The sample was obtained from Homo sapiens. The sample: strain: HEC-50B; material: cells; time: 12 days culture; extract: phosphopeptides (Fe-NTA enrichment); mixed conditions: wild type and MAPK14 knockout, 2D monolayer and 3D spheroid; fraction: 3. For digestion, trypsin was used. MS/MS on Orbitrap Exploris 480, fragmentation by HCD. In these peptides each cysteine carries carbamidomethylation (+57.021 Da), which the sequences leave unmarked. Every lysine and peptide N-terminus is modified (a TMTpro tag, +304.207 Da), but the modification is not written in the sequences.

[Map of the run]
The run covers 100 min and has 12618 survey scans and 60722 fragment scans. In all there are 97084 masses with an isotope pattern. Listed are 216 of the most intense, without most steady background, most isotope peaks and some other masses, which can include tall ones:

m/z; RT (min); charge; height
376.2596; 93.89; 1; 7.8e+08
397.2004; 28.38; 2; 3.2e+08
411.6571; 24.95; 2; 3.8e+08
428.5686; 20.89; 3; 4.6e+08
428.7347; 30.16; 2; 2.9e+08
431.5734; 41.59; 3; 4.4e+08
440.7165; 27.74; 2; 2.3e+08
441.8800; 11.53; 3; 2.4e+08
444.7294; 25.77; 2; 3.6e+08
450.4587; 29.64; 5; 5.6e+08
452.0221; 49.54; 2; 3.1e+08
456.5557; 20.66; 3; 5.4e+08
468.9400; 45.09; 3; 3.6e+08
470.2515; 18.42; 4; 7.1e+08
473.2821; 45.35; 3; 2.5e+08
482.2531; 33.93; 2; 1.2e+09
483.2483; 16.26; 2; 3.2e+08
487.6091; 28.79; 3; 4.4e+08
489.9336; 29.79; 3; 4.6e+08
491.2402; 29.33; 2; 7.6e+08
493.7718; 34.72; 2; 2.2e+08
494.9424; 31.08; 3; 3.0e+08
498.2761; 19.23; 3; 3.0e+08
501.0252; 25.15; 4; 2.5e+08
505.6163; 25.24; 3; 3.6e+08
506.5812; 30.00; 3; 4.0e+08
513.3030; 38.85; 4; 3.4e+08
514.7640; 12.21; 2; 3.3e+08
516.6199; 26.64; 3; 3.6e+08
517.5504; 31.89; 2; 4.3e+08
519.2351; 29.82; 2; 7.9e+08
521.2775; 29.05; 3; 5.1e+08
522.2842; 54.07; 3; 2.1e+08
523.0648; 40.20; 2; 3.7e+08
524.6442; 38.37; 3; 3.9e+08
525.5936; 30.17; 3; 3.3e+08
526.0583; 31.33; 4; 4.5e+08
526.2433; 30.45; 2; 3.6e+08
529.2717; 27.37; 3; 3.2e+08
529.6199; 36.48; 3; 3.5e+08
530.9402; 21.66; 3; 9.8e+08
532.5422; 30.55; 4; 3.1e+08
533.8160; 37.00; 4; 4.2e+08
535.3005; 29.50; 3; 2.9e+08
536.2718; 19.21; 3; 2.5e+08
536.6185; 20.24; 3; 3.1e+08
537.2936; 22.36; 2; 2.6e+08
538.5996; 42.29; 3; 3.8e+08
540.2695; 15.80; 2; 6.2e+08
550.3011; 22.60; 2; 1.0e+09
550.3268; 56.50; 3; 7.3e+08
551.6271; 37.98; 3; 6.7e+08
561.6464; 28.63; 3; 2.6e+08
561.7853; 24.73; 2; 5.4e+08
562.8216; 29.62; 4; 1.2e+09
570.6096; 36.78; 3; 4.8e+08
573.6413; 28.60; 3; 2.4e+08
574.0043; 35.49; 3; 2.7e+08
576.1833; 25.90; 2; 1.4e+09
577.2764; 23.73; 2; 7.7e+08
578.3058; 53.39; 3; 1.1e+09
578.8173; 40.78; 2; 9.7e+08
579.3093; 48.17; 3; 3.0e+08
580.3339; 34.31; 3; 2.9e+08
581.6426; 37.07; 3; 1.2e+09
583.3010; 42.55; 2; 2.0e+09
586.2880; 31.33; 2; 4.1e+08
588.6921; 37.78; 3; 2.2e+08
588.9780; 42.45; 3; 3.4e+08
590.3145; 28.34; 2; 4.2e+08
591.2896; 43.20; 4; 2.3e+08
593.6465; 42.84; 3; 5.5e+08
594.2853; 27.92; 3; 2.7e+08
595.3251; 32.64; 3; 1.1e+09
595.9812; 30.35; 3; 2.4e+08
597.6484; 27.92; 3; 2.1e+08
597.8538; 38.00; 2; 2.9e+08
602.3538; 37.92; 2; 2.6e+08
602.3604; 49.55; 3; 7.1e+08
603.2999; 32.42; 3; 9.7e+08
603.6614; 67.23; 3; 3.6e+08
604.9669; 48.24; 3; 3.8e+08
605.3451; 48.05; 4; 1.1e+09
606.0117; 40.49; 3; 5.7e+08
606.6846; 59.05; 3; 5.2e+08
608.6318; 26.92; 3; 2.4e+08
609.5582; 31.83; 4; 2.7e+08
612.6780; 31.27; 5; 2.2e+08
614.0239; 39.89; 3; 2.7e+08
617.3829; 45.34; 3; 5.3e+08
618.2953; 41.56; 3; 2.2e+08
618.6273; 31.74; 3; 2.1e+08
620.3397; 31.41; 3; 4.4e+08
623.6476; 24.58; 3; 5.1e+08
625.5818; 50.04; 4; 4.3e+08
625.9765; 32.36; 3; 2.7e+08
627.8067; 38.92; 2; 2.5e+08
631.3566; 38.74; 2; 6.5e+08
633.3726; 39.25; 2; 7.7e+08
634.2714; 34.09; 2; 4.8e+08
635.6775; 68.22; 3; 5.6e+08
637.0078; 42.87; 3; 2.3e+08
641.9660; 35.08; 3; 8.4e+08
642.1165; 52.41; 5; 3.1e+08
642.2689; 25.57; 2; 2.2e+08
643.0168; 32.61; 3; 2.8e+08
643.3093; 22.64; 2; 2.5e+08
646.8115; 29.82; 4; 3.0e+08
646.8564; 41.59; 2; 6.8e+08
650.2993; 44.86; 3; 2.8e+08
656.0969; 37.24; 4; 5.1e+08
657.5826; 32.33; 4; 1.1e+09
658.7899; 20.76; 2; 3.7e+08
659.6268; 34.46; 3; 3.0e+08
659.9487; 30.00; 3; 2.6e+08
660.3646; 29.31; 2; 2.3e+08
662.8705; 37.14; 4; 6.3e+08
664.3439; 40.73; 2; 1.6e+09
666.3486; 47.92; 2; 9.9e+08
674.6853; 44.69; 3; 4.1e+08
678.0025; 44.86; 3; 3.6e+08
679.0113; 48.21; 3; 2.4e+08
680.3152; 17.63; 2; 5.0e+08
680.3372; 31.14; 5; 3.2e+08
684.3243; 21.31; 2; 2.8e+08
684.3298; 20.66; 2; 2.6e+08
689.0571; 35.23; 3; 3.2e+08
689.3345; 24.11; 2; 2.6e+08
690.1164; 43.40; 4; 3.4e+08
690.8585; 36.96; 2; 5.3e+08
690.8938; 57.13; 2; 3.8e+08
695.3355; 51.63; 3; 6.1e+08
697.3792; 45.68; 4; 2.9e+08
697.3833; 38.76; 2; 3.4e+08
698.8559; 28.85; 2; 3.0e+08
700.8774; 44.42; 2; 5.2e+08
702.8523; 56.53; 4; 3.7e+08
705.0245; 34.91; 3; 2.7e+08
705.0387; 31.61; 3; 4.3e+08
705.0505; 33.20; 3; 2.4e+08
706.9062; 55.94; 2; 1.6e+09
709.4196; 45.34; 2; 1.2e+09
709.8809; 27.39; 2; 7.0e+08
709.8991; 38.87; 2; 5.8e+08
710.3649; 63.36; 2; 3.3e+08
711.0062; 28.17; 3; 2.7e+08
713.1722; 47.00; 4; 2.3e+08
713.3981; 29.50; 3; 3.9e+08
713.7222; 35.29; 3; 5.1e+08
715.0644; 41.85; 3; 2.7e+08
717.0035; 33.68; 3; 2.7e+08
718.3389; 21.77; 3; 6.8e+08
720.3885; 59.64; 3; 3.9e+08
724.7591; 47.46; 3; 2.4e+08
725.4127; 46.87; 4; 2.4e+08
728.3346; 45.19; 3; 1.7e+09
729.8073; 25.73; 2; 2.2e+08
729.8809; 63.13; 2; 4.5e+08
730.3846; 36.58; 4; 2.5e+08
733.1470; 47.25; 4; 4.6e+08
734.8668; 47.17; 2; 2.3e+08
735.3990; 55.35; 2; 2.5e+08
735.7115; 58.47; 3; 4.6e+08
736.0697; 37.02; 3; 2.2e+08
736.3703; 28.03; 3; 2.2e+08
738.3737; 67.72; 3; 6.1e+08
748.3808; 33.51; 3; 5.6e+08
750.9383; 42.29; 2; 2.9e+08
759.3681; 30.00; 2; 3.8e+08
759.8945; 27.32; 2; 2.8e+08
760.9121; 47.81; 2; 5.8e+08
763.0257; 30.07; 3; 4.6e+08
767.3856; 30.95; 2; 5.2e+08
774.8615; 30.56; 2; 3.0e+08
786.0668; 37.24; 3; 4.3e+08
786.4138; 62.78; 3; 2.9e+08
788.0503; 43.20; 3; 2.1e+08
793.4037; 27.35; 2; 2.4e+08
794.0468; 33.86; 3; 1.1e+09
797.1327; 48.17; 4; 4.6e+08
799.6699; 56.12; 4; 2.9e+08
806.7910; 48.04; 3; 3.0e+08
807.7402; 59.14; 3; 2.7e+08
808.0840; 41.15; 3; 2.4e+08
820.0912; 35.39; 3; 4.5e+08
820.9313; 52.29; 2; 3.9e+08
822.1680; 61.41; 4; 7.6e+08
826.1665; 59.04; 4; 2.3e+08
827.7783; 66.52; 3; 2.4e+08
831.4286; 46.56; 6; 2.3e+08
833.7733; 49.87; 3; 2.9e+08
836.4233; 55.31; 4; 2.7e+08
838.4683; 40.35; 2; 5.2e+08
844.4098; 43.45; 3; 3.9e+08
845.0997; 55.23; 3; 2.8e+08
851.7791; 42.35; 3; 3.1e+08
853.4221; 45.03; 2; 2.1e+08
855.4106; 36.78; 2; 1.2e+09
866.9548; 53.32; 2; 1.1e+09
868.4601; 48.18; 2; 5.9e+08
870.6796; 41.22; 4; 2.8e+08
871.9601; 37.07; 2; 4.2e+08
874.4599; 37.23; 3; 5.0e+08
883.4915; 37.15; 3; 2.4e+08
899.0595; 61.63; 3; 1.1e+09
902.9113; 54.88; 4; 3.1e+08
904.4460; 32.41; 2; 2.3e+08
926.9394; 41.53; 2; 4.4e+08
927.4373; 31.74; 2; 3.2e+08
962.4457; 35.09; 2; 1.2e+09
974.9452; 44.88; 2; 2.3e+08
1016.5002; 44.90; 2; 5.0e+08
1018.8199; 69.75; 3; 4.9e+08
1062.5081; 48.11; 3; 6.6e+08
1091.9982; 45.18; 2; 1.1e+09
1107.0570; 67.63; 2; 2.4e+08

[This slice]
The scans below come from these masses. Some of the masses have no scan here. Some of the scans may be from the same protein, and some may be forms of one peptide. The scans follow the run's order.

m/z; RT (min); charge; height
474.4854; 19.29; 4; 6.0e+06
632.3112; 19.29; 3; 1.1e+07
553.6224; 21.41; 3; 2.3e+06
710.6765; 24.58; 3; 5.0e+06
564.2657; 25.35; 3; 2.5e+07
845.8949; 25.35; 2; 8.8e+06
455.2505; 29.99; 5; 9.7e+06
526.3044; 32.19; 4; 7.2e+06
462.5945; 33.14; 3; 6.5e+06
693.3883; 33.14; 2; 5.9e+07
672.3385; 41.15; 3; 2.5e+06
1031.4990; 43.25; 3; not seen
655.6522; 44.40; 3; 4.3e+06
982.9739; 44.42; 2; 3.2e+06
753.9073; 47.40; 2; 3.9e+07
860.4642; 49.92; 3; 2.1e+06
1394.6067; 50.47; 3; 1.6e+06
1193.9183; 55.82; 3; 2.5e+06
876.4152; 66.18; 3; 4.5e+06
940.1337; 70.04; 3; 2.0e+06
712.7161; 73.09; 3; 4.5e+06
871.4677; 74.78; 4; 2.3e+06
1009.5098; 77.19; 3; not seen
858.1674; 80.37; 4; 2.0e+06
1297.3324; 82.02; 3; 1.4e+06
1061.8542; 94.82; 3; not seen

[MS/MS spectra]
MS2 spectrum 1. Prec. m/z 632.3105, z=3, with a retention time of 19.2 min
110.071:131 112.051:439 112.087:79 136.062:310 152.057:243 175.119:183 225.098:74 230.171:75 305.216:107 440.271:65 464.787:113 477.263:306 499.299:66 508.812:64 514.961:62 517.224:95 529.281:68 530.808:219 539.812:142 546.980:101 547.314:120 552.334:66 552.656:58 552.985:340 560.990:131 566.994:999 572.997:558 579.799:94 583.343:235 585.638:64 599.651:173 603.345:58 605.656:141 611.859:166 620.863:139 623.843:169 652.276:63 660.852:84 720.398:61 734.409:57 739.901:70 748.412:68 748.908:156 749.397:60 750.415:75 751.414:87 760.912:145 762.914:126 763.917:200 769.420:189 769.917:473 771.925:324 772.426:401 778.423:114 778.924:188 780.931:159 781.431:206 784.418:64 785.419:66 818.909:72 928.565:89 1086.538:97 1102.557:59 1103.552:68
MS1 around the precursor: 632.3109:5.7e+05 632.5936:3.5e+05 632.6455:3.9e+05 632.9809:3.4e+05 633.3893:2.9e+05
Ions assigned: 175.119 -> y1, 928.565 -> y5, 464.787 -> y5++, 477.263 -> b2, 499.299 -> y6-H3PO4++, 660.852 -> y8-H3PO4++, 599.651 -> precursor-H3PO4+++, 110.071 -> imm. H, 112.087 -> imm. R-NH3, 305.216 -> whole tag
Proposed sequence: GDS(ph)RS(ph)PSHKR (probable)
Source protein: Serine/arginine repetitive matrix protein 2 (SRRM2, Q9UQ35)

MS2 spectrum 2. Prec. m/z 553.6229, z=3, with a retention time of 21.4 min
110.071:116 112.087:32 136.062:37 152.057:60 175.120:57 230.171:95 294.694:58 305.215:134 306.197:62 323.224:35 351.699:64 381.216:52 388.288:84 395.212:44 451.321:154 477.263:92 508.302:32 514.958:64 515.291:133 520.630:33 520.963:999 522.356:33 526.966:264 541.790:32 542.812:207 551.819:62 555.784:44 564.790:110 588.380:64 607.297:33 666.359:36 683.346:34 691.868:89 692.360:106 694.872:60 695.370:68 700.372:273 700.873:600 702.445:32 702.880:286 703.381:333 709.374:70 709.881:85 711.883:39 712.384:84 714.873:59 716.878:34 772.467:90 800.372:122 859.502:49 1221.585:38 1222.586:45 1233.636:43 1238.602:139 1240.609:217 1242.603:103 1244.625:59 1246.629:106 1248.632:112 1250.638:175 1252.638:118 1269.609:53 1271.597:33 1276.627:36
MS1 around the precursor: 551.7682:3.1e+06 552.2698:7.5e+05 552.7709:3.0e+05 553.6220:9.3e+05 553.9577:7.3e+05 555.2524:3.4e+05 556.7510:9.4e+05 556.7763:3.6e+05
Ions assigned: 451.321 -> y1, 588.380 -> y2, 294.694 -> y2++, 772.467 -> y4, 859.502 -> y5, 508.302 -> y6++, 477.263 -> b2, 800.372 -> b4, 542.812 -> y7-H3PO4++, 351.699 -> b4-H3PO4++, 395.212 -> b5-H3PO4++, 555.784 -> b8-H3PO4++, 520.963 -> precursor-H3PO4+++, 110.071 -> imm. H, 112.087 -> imm. R-NH3, 305.215 -> whole tag
Proposed sequence: GDS(ph)RSPSHK (probable)
Source protein: Serine/arginine repetitive matrix protein 2 (SRRM2, Q9UQ35)

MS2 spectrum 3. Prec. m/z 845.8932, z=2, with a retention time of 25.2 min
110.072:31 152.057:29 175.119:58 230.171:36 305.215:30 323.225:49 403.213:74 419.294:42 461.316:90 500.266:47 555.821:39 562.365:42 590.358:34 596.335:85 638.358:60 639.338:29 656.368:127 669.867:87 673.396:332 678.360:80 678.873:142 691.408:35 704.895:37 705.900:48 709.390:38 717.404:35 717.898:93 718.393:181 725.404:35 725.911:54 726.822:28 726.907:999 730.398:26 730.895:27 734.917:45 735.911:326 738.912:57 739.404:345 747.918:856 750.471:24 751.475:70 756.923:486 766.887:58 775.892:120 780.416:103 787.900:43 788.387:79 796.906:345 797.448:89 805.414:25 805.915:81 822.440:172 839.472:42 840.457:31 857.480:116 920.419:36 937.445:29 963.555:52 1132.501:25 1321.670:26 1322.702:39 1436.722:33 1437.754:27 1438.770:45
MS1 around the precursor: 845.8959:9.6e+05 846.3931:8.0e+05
Ions assigned: 175.119 -> y1, 403.213 -> y3, 656.368 -> y5, 920.419 -> y7, 461.316 -> b1, 590.358 -> b2, 639.338 -> y5-NH3, 822.440 -> y7-H3PO4, 1132.501 -> y9-H3PO4, 673.396 -> b3-H3PO4, 937.445 -> b5-H3PO4, 562.365 -> a2, 796.906 -> precursor-H3PO4++, 305.215 -> whole tag
Proposed sequence: RET(ph)PS(ph)PRPMR (secure)
Source protein: Serine/arginine repetitive matrix protein 2 (SRRM2, Q9UQ35)

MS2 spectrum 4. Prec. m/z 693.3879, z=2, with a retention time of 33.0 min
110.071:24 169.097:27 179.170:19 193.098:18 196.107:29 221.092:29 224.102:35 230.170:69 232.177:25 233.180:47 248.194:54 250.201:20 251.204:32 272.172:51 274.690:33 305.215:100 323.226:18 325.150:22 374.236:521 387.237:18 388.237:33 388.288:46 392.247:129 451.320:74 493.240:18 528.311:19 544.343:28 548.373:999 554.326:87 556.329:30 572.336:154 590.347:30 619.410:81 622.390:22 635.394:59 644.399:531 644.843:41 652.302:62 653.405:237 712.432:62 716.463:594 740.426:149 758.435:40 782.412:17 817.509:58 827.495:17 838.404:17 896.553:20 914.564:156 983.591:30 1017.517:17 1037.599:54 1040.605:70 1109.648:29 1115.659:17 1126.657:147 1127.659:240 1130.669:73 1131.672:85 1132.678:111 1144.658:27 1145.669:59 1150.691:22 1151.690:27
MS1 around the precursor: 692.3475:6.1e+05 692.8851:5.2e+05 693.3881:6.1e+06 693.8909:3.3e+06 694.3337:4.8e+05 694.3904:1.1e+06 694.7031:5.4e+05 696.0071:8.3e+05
Ions assigned: 451.320 -> y1, 548.373 -> y2, 619.410 -> y3, 716.463 -> y4, 817.509 -> y5, 914.564 -> y6, 838.404 -> b5, 896.553 -> y6-H2O, 572.336 -> b3-H3PO4, 652.302 -> b3-H2O, 740.426 -> b5-H3PO4, 644.399 -> precursor-H3PO4++, 169.097 -> internal PA, 305.215 -> whole tag
Proposed sequence: S(ph)PTPAPK (secure)
Source protein: Serine/arginine repetitive matrix protein 2 (SRRM2, Q9UQ35)

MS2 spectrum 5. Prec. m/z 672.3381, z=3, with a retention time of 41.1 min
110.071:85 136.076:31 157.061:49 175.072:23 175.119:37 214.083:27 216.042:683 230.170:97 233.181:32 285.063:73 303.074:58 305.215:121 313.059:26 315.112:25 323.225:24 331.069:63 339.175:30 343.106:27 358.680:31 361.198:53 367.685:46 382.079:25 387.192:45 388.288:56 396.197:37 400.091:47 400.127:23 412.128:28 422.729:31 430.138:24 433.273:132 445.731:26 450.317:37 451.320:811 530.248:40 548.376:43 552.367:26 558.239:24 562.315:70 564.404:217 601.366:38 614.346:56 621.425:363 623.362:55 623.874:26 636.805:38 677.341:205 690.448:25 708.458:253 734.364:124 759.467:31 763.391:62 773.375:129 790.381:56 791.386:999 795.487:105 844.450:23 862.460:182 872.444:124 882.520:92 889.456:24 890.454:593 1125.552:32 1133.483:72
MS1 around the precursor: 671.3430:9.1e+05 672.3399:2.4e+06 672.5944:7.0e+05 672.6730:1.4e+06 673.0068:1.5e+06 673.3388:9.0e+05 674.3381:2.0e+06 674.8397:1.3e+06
Ions assigned: 451.320 -> y1, 564.404 -> y2, 621.425 -> y3, 708.458 -> y4, 795.487 -> y5, 882.520 -> y6, 1125.552 -> y7, 433.273 -> b1, 562.315 -> b2, 677.341 -> b3, 734.364 -> b4, 791.386 -> b5, 890.454 -> b6, 1133.483 -> b7, 690.448 -> y4-H2O, 773.375 -> b5-H2O, 872.444 -> b6-H2O, 763.391 -> a5, 862.460 -> a6, 157.061 -> internal SS-H2O, 175.072 -> internal SS, 303.074 -> internal Y(ph)S-CO, 313.059 -> internal Y(ph)S-H2O, 315.112 -> internal VY(ph)-CO, 331.069 -> internal Y(ph)S, 343.106 -> internal VY(ph), 400.127 -> internal GVY(ph), 412.128 -> internal VY(ph)S-H2O, 430.138 -> internal VY(ph)S, 136.076 -> imm. Y, 216.042 -> imm. Y(ph), 305.215 -> whole tag
Proposed sequence: QEDGGVY(ph)SSSGLK (probable)
Source protein: Tyrosine-protein kinase Fer (FER, P16591)

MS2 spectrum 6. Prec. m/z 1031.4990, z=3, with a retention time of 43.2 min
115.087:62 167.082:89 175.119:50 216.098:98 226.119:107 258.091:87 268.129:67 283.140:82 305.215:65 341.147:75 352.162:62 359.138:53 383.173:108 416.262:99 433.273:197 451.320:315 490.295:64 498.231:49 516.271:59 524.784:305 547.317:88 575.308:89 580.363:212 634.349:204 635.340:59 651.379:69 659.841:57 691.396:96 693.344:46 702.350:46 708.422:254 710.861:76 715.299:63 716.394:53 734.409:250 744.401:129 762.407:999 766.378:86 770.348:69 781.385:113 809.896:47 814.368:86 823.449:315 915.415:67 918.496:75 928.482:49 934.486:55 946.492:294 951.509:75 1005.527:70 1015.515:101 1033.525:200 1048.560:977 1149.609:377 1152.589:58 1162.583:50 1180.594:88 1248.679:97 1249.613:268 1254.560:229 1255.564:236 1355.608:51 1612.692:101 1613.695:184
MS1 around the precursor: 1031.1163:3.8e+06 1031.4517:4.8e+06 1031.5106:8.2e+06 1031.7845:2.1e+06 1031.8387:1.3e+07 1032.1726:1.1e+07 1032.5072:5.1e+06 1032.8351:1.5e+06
Ions assigned: 451.320 -> y1, 580.363 -> y2, 708.422 -> y3, 823.449 -> y4, 951.509 -> y5, 1048.560 -> y6, 524.784 -> y6++, 1149.609 -> y7, 575.308 -> y7++, 1248.679 -> y8, 433.273 -> b1, 490.295 -> b2, 547.317 -> b3, 634.349 -> b4, 762.407 -> b5, 946.492 -> b7, 1033.525 -> b8, 1180.594 -> b9, 691.396 -> y3-NH3, 934.486 -> y5-NH3, 516.271 -> y6-NH3++, 744.401 -> b5-H2O, 928.482 -> b7-H2O, 1015.515 -> b8-H2O, 1162.583 -> b9-H2O, 1249.613 -> b10-H3PO4, 1612.692 -> b13-NH3, 734.409 -> a5, 918.496 -> a7, 1005.527 -> a8, 216.098 -> internal SQ, 226.119 -> internal QP, 283.140 -> internal PGQ, 341.147 -> internal PQD, 498.231 -> internal PGQSQ, 305.215 -> whole tag, 1613.695 -> b13-NH3 M+1
Proposed sequence: QGGSQPSSFS(ph)PGQSQVTPQDQEK (secure)
Source protein: Cleavage stimulation factor subunit 2 tau variant (CSTF2T, Q9H0L4)

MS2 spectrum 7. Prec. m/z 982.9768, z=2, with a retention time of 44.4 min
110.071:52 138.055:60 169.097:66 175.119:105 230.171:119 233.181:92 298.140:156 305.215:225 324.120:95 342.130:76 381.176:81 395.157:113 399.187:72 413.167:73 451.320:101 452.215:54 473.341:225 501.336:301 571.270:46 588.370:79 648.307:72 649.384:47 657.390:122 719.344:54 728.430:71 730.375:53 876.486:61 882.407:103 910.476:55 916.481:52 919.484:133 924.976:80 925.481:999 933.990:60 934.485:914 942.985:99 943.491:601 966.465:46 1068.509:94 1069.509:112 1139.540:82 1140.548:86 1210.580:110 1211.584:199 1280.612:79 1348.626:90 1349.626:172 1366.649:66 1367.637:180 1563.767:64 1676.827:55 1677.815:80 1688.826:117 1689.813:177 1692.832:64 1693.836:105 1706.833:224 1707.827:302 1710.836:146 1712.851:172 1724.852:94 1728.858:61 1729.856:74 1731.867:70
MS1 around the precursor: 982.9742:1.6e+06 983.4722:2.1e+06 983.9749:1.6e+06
Ions assigned: 175.119 -> y1, 648.307 -> y8, 719.344 -> y9, 882.407 -> y10, 1068.509 -> y12, 1139.540 -> y13, 1210.580 -> y14, 501.336 -> b2, 588.370 -> b3, 657.390 -> b4-H3PO4, 728.430 -> b5-H3PO4, 966.465 -> b7-H2O, 473.341 -> a2, 933.990 -> precursor-H3PO4++, 305.215 -> whole tag, 1069.509 -> y12 M+1, 1140.548 -> y13 M+1
Proposed sequence: PVSS(ph)AASVYAGAGGSGSR (secure)
Source protein: Keratin, type I cytoskeletal 18 (KRT18, P05783) (or a close relative)

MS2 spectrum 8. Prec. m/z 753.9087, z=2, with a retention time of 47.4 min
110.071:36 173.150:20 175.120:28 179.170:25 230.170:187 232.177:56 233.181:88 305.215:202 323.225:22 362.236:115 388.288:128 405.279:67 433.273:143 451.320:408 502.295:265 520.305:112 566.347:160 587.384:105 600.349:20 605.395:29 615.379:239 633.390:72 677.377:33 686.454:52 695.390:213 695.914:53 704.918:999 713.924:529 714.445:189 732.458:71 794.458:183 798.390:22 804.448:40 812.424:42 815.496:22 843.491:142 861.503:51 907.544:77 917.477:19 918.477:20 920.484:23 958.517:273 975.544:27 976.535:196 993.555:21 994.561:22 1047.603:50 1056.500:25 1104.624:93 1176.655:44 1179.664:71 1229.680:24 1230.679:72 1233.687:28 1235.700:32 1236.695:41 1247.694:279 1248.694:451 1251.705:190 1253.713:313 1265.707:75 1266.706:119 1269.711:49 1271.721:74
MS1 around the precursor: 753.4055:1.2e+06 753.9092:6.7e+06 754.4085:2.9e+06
Ions assigned: 451.320 -> y1, 566.347 -> y2, 695.390 -> y3, 794.458 -> y4, 907.544 -> y5, 362.236 -> b1, 433.273 -> b2, 812.424 -> b5, 1056.500 -> b7, 677.377 -> y3-H2O, 1047.603 -> y7-H3PO4, 502.295 -> b3-H3PO4, 615.379 -> b4-H3PO4, 714.445 -> b5-H3PO4, 843.491 -> b6-H3PO4, 958.517 -> b7-H3PO4, 405.279 -> a2, 704.918 -> precursor-H3PO4++, 305.215 -> whole tag
Proposed sequence: GAS(ph)IVEDK (secure)
Source protein: Glutamate dehydrogenase 1, mitochondrial (GLUD1, P00367) (or a close relative)

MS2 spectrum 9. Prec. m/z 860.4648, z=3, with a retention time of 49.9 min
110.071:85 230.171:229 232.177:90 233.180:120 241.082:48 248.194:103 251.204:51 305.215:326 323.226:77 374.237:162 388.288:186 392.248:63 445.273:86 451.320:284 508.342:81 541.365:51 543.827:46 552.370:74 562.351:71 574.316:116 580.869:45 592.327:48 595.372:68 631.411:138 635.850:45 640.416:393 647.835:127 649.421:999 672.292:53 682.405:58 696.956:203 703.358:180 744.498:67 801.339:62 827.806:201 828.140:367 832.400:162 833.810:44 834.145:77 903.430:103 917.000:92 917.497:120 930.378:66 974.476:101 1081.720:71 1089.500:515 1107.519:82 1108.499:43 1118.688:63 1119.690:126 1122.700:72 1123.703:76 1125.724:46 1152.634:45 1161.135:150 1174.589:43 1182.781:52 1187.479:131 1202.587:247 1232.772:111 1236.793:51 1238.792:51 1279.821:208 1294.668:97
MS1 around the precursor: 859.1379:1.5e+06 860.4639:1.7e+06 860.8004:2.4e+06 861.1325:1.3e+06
Ions assigned: 451.320 -> y1, 552.370 -> y2, 649.421 -> y3, 1081.720 -> y4, 541.365 -> y4++, 1182.781 -> y5, 1279.821 -> y6, 640.416 -> y6++, 696.956 -> y7++, 672.292 -> b3, 801.339 -> b4, 930.378 -> b5, 1187.479 -> b8, 631.411 -> y3-H2O, 445.273 -> b2-H3PO4, 574.316 -> b3-H3PO4, 703.358 -> b4-H3PO4, 832.400 -> b5-H3PO4, 903.430 -> b6-H3PO4, 974.476 -> b7-H3PO4, 1089.500 -> b8-H3PO4, 1202.587 -> b9-H3PO4, 917.000 -> b12-H3PO4++, 827.806 -> precursor-H3PO4+++, 744.498 -> internal LPTK, 305.215 -> whole tag, 828.140 -> precursor-H3PO4+++ M+1, 917.497 -> b12-H3PO4++ M+1
Proposed sequence: S(ph)AEEEAADLPTKPTK (secure)
Source protein: PEST proteolytic signal-containing nuclear protein (PCNP, Q8WW12)

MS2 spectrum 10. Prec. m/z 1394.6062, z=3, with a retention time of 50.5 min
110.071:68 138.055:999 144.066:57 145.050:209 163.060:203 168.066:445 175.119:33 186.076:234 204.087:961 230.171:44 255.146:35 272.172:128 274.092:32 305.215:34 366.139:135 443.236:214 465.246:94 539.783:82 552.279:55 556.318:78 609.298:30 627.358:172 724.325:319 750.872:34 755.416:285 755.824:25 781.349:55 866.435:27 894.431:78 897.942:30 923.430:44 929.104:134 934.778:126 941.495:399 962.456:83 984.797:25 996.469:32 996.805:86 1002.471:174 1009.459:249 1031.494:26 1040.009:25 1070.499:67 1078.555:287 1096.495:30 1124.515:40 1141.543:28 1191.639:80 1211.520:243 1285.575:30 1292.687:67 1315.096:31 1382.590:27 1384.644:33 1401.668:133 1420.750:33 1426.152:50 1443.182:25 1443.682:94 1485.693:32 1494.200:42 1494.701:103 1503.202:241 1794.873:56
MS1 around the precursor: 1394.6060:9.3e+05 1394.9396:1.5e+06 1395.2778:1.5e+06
Ions assigned: 175.119 -> y1, 272.172 -> y2, 443.236 -> y4, 556.318 -> y5, 627.358 -> y6, 755.416 -> y7, 941.495 -> y8, 1078.555 -> y9, 539.783 -> y9++, 1191.639 -> y10, 1292.687 -> y11, 1420.750 -> y12, 1040.009 -> y19++, 465.246 -> b1, 552.279 -> b2, 609.298 -> b3, 724.325 -> b4, 781.349 -> b5, 894.431 -> b6, 1009.459 -> b7, 1096.495 -> b8, 1211.520 -> b9, 1382.590 -> b11, 255.146 -> y2-NH3, 1031.494 -> y19-NH3++, 866.435 -> a6, 138.055 -> ox HexNAc fragment, 144.066 -> ox HexNAc fragment, 168.066 -> ox HexNAc-2H2O, 186.076 -> ox HexNAc-H2O, 204.087 -> ox HexNAc, 366.139 -> ox HexHexNAc, 934.778 -> Y0+++, 1401.668 -> Y0++, 1503.202 -> Y1++, 110.071 -> imm. H, 305.215 -> whole tag
Proposed sequence: CSGDGLDSDGN(HexNAc2Hex6)QTLHWQAIGNPR at M+1 (probable)
Source protein: Somatomedin-B and thrombospondin type-1 domain-containing protein (SBSPON, Q8IVN8)

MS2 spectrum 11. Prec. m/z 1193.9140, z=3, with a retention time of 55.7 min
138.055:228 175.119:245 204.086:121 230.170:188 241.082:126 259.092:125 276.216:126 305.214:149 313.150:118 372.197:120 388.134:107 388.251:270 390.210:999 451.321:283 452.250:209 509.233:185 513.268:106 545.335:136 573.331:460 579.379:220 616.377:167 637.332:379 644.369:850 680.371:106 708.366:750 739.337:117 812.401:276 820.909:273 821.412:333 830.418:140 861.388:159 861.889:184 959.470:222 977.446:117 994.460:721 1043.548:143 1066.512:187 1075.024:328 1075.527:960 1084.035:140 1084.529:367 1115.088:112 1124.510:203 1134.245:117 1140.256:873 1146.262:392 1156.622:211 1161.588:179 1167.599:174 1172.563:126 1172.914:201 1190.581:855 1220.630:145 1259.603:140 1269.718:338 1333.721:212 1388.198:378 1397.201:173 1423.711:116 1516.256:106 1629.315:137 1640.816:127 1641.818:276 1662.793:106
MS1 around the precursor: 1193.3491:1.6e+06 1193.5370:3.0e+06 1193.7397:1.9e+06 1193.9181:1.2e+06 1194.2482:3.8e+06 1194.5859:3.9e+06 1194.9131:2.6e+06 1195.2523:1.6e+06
Ions assigned: 175.119 -> y1, 390.210 -> y3, 739.337 -> y6, 994.460 -> y9, 1190.581 -> y11, 452.250 -> b1, 637.332 -> b3, 708.366 -> b4, 1220.630 -> b9, 1333.721 -> b10, 372.197 -> y3-H2O, 1075.527 -> y10-H2O, 1172.563 -> y11-H2O, 1259.603 -> y12-H3PO4, 1640.816 -> y15-H3PO4, 820.909 -> y15-H3PO4++, 861.388 -> y15-NH3++, 1075.024 -> y20-H3PO4++, 573.331 -> b3-CH4SO, 644.369 -> b4-CH4SO, 1043.548 -> b8-CH4SO, 1156.622 -> b9-CH4SO, 1269.718 -> b10-CH4SO, 680.371 -> a4, 313.150 -> internal PSQ, 509.233 -> internal PPAQD, 513.268 -> internal PSQSL, 305.214 -> whole tag, 821.412 -> y15-H3PO4++ M+1, 861.889 -> y15-NH3++ M+1
Proposed sequence: M(ox)GQAPSQSLLPPAQDQPRS(ph)PVPSAFSDQSR (probable)
Source protein: Serine/arginine repetitive matrix protein 2 (SRRM2, Q9UQ35)

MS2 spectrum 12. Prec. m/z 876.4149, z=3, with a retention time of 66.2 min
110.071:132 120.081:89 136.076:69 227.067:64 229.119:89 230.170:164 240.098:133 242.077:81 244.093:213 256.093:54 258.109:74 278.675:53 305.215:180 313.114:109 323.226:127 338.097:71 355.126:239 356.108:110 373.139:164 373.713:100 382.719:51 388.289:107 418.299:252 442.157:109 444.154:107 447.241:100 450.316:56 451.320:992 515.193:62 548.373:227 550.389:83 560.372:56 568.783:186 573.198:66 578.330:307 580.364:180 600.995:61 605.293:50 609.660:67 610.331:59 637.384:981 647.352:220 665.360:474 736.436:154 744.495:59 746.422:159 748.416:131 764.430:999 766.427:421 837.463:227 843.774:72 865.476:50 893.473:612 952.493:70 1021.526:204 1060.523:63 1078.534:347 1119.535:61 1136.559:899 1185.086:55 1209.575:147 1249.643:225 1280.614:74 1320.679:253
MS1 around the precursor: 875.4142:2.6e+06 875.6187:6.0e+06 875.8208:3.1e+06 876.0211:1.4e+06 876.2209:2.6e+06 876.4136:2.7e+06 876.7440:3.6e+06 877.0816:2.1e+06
Ions assigned: 451.320 -> y1, 580.364 -> y2, 637.384 -> y3, 766.427 -> y4, 837.463 -> y5, 952.493 -> y6, 418.299 -> b1, 578.330 -> b2, 665.360 -> b3, 764.430 -> b4, 893.473 -> b5, 1021.526 -> b6, 1136.559 -> b7, 1249.643 -> b8, 1320.679 -> b9, 748.416 -> y4-H2O, 1078.534 -> y8-H3PO4, 1209.575 -> y9-H3PO4, 605.293 -> y9-H3PO4++, 1280.614 -> y10-H3PO4, 647.352 -> b3-H2O, 746.422 -> b4-H2O, 1119.535 -> b7-NH3, 736.436 -> a4, 865.476 -> a5, 229.119 -> internal VE, 240.098 -> internal EQ-H2O, 244.093 -> internal QD, 258.109 -> internal EQ, 305.215 -> whole tag
Proposed sequence: LCSVEQDLAMGS(ph)DAEGEK (secure)
Source protein: Syntaxin-binding protein 2 (STXBP2, Q15833)

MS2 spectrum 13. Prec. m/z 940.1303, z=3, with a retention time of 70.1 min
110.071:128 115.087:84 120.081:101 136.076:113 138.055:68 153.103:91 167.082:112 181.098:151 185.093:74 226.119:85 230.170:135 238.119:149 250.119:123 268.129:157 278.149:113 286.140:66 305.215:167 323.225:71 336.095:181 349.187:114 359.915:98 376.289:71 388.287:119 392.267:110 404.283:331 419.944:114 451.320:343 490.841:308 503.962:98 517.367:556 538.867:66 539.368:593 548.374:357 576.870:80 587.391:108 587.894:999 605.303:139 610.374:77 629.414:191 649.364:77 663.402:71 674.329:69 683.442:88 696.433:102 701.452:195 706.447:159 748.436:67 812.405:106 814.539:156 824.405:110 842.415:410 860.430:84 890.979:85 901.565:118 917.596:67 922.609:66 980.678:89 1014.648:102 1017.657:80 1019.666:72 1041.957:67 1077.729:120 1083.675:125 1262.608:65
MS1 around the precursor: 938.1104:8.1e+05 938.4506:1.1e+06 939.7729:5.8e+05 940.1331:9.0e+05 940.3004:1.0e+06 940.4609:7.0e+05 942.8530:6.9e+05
Ions assigned: 451.320 -> y1, 548.374 -> y2, 663.402 -> y3, 649.364 -> b3, 748.436 -> b4, 1262.608 -> b10-H3PO4, 305.215 -> whole tag
Proposed sequence: CIAVGES(ph)DGSIWNPDGIDPK (favoured) or CIAVGESDGS(ph)IWNPDGIDPK (outside chance)
Too few site-determining ions to place the modification firmly.
Source protein: Glutamate dehydrogenase 1, mitochondrial (GLUD1, P00367) (or a close relative)

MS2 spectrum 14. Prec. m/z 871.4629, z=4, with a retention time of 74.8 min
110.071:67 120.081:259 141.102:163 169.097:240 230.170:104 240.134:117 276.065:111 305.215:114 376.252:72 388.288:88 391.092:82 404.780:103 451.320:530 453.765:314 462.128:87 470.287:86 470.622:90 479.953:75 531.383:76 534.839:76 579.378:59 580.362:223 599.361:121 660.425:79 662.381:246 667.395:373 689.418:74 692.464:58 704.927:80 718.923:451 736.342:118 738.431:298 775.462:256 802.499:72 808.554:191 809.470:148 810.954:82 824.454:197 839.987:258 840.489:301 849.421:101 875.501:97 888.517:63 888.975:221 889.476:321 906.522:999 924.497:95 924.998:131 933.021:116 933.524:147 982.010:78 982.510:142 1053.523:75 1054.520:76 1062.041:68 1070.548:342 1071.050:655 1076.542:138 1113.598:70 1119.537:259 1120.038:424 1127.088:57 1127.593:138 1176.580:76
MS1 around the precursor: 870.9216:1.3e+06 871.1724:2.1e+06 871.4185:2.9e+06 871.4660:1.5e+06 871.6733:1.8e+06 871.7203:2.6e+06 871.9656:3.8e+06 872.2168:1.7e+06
Ions assigned: 451.320 -> y1, 580.362 -> y2, 667.395 -> y3, 738.431 -> y4, 809.470 -> y5, 906.522 -> y6, 453.765 -> y6++, 376.252 -> b1, 808.554 -> b2, 404.780 -> b2++, 534.839 -> b4++, 599.361 -> b5++, 824.454 -> b9++, 888.975 -> b10++, 924.497 -> b11++, 982.010 -> b12++, 1119.537 -> b14++, 888.517 -> y6-H2O, 662.381 -> b7-H3PO4++, 718.923 -> b8-H3PO4++, 775.462 -> b9-H3PO4++, 839.987 -> b10-H3PO4++, 875.501 -> b11-H3PO4++, 933.021 -> b12-H3PO4++, 1070.548 -> b14-H3PO4++, 1127.088 -> b15-H3PO4++, 141.102 -> internal PA-CO, 169.097 -> internal PA, 240.134 -> internal PAA, 276.065 -> internal DC, 391.092 -> internal DCD, 462.128 -> internal ADCD, 305.215 -> whole tag, 840.489 -> b10-H3PO4++ M+1, 889.476 -> b10++ M+1, 924.998 -> b11++ M+1, 933.524 -> b12-H3PO4++ M+1, 982.510 -> b12++ M+1, 1071.050 -> b14-H3PO4++ M+1, 1120.038 -> b14++ M+1, 1127.593 -> b15-H3PO4++ M+1
Proposed sequence: AKPYEGS(ph)ILEADCDILIPAASEK (secure)
Source protein: Glutamate dehydrogenase 1, mitochondrial (GLUD1, P00367)

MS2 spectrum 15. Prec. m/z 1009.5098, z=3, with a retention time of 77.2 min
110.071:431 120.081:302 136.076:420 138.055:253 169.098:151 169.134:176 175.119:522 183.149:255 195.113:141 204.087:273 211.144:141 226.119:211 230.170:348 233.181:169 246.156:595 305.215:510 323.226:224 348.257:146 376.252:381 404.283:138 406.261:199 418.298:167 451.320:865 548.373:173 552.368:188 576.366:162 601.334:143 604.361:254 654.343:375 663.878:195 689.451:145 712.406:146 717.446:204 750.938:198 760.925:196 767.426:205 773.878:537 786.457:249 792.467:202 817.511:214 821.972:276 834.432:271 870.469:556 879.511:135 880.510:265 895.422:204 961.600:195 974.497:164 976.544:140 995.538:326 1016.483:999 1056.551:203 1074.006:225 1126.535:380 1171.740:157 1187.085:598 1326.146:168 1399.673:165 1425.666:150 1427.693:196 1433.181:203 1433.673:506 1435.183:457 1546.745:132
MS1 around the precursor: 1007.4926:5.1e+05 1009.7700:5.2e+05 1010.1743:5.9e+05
Ions assigned: 175.119 -> y1, 246.156 -> y2, 834.432 -> y8, 1126.535 -> y10, 1546.745 -> y13, 773.878 -> y13++, 895.422 -> y15++, 1016.483 -> y17++, 1074.006 -> y18++, 1187.085 -> y20++, 376.252 -> b1, 654.343 -> b3, 767.426 -> b4, 880.510 -> b5, 995.538 -> b6, 1427.693 -> y12-H2O, 348.257 -> a1, 136.076 -> imm. Y, 305.215 -> whole tag
Proposed sequence: AYDLLDIEQDTYRYETTGLSEAR (probable)
Source protein: Syntaxin-binding protein 2 (STXBP2, Q15833)

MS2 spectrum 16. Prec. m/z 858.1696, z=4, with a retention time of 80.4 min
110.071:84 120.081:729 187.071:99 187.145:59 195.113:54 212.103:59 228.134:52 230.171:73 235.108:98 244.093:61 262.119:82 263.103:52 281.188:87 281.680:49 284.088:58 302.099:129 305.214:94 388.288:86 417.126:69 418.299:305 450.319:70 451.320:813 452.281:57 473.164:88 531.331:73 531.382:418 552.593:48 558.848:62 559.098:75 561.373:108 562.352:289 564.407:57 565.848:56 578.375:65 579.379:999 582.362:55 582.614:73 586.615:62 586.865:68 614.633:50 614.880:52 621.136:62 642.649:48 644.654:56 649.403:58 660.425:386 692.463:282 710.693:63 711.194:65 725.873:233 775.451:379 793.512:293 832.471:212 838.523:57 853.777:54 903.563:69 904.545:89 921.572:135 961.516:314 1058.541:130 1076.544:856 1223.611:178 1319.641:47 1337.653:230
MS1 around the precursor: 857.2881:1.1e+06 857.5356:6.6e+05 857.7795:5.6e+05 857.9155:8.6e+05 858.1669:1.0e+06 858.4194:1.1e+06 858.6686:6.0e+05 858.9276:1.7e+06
Ions assigned: 451.320 -> y1, 579.379 -> y2, 692.463 -> y3, 793.512 -> y4, 921.572 -> y5, 418.299 -> b1, 531.382 -> b2, 660.425 -> b3, 775.451 -> b4, 832.471 -> b5, 961.516 -> b6, 1076.544 -> b7, 1223.611 -> b8, 1337.653 -> b9, 562.352 -> y2-NH3, 281.680 -> y2-NH3++, 903.563 -> y5-H2O, 904.545 -> y5-NH3, 452.281 -> y5-H2O++, 1058.541 -> b7-H2O, 1319.641 -> b9-H2O, 187.071 -> internal GE, 228.134 -> internal NL, 235.108 -> internal DF-CO, 244.093 -> internal GDA, 262.119 -> internal FN, 263.103 -> internal DF, 284.088 -> internal EDG-H2O, 302.099 -> internal EDG, 417.126 -> internal DGED, 120.081 -> imm. F, 305.214 -> whole tag
Proposed sequence: LLEDGEDFNLGDALDS(ph)SNSMQTIQK at M+1 (outside chance) or LLEDGEDFNLGDALDSS(ph)NSMQTIQK at M+1 (outside chance) or LLEDGEDFNLGDALDSSNS(ph)MQTIQK at M+1 (outside chance)
Too few site-determining ions to place the modification firmly.
Source protein: Keratin, type I cytoskeletal 18 (KRT18, P05783) (or a close relative)

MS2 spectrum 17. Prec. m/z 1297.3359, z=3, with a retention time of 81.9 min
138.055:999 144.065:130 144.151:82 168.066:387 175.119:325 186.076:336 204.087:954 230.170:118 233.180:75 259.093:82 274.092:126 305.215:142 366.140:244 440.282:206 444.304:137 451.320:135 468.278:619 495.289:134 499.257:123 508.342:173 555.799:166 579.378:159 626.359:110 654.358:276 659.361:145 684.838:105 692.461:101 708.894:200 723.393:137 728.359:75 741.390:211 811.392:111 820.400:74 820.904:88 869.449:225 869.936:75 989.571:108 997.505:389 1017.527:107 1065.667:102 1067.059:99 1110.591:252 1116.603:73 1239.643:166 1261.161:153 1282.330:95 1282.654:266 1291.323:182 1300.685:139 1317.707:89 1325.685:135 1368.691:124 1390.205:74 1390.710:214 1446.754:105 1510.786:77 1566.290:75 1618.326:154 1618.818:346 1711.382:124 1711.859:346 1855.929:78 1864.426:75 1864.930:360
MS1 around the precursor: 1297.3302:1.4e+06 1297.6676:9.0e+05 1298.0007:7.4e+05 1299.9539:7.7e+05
Ions assigned: 175.119 -> y1, 444.304 -> y3, 989.571 -> y8, 495.289 -> y8++, 1317.707 -> y12, 659.361 -> y12++, 708.894 -> y13++, 1017.527 -> y19++, 1067.059 -> y20++, 1116.603 -> y21++, 1261.161 -> y24++, 1325.685 -> y25++, 1390.205 -> y26++, 1446.754 -> y27++, 1510.786 -> y28++, 1618.326 -> y30++, 1711.382 -> y31++, 468.278 -> b1, 654.358 -> b2, 741.390 -> b3, 869.449 -> b4, 997.505 -> b5, 1110.591 -> b6, 1239.643 -> b7, 1368.691 -> b8, 1855.929 -> b13, 1300.685 -> y12-NH3, 1566.290 -> y29-NH3++, 440.282 -> a1, 626.359 -> a2, 1291.323 -> precursor-NH3+++, 259.093 -> internal EE, 305.215 -> whole tag, 1390.710 -> y26++ M+1, 1618.818 -> y30++ M+1
Proposed sequence: YWSQQIEESTTVVTTQSAEVGAAETTLTELRR at M+1 (secure)
Source protein: Keratin, type I cytoskeletal 18 (KRT18, P05783) (or a close relative)

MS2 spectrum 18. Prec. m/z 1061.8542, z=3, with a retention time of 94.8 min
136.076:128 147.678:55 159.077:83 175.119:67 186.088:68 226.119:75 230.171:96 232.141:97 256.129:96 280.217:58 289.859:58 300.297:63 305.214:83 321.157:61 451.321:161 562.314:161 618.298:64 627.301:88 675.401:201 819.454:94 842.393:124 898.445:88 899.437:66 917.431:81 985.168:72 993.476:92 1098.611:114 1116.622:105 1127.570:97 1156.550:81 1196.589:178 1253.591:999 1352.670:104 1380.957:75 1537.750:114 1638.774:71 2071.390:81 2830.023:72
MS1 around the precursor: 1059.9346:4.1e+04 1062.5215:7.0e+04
Ions assigned: 175.119 -> y1, 232.141 -> y2, 993.476 -> y8, 1156.550 -> y9, 1253.591 -> y10, 627.301 -> y10++, 1352.670 -> y11, 1537.750 -> y13, 1638.774 -> y14, 917.431 -> b6, 1127.570 -> b8, 618.298 -> y10-H2O++, 562.314 -> b3-H3PO4, 675.401 -> b4-H3PO4, 842.393 -> b5-H2O, 819.454 -> b6-H3PO4, 1116.622 -> b9-H3PO4, 1196.589 -> b9-H2O, 159.077 -> internal TG, 186.088 -> internal GQ, 256.129 -> internal SPA, 136.076 -> imm. Y, 305.214 -> whole tag
Proposed sequence: TSS(ph)ISGPLSPAYTGQVPYNYNQLEGR (uncertain) or TS(ph)SISGPLSPAYTGQVPYNYNQLEGR (outside chance) or T(ph)SSISGPLSPAYTGQVPYNYNQLEGR (outside chance)
Too few site-determining ions to place the modification firmly.
Source protein: Isoform 2 of Spectrin beta chain, non-erythrocytic 1 (SPTBN1, Q01082-3)

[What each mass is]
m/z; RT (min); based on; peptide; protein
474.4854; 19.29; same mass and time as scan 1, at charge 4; GDS(ph)RS(ph)PSHKR; SRRM2
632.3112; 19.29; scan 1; GDS(ph)RS(ph)PSHKR; SRRM2
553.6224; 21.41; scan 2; GDS(ph)RSPSHK; SRRM2
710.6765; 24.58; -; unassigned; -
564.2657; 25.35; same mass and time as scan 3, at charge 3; RET(ph)PS(ph)PRPMR; SRRM2
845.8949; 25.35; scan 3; RET(ph)PS(ph)PRPMR; SRRM2
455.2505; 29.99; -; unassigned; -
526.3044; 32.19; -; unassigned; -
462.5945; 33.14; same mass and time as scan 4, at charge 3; S(ph)PTPAPK; SRRM2
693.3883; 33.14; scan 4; S(ph)PTPAPK; SRRM2
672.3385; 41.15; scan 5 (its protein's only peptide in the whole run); QEDGGVY(ph)SSSGLK; FER (rests on one peptide)
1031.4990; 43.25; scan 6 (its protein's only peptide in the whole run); QGGSQPSSFS(ph)PGQSQVTPQDQEK; CSTF2T (rests on one peptide)
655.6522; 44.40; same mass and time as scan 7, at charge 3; PVSS(ph)AASVYAGAGGSGSR; KRT18 (or a close relative)
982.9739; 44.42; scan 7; PVSS(ph)AASVYAGAGGSGSR; KRT18 (or a close relative)
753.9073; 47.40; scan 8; GAS(ph)IVEDK; GLUD1 (or a close relative)
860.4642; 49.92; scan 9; S(ph)AEEEAADLPTKPTK; PCNP
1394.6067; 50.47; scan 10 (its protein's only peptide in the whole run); CSGDGLDSDGN(HexNAc2Hex6)QTLHWQAIGNPR at M+1; SBSPON (rests on one peptide)
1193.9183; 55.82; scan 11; M(ox)GQAPSQSLLPPAQDQPRS(ph)PVPSAFSDQSR; SRRM2
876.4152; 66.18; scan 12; LCSVEQDLAMGS(ph)DAEGEK; STXBP2
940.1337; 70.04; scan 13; CIAVGES(ph)DGSIWNPDGIDPK (site uncertain); GLUD1 (or a close relative)
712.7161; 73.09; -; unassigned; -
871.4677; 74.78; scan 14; AKPYEGS(ph)ILEADCDILIPAASEK; GLUD1
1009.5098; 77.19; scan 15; AYDLLDIEQDTYRYETTGLSEAR; STXBP2
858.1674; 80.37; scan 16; LLEDGEDFNLGDALDS(ph)SNSMQTIQK at M+1 (site uncertain); KRT18 (or a close relative)
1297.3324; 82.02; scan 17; YWSQQIEESTTVVTTQSAEVGAAETTLTELRR at M+1; KRT18 (or a close relative)
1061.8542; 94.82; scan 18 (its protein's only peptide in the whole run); TSS(ph)ISGPLSPAYTGQVPYNYNQLEGR (site uncertain); SPTBN1 (rests on one peptide)

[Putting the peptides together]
- Scans 1, 2, 3, 4 and 11: 5 peptides of Serine/arginine repetitive matrix protein 2 (SRRM2, Q9UQ35). These scans cover residues 2431-2460, 2581-2587, 2725-2734 and 2736-2745 of its 2752 residues.
- Scans 7, 16 and 17: 3 peptides of Keratin, type I cytoskeletal 18 (KRT18, P05783). These scans cover residues 28-45, 270-301 and 383-407 of its 430 residues.
- Scans 8, 13 and 14: 3 peptides of Glutamate dehydrogenase 1, mitochondrial (GLUD1, P00367). These scans cover residues 77-84, 327-346 and 364-386 of its 558 residues. 2 of the peptides could also come from a close relative.
- Scans 12 and 15: 2 peptides of Syntaxin-binding protein 2 (STXBP2, Q15833). These scans cover residues 253-275 and 364-381 of its 593 residues.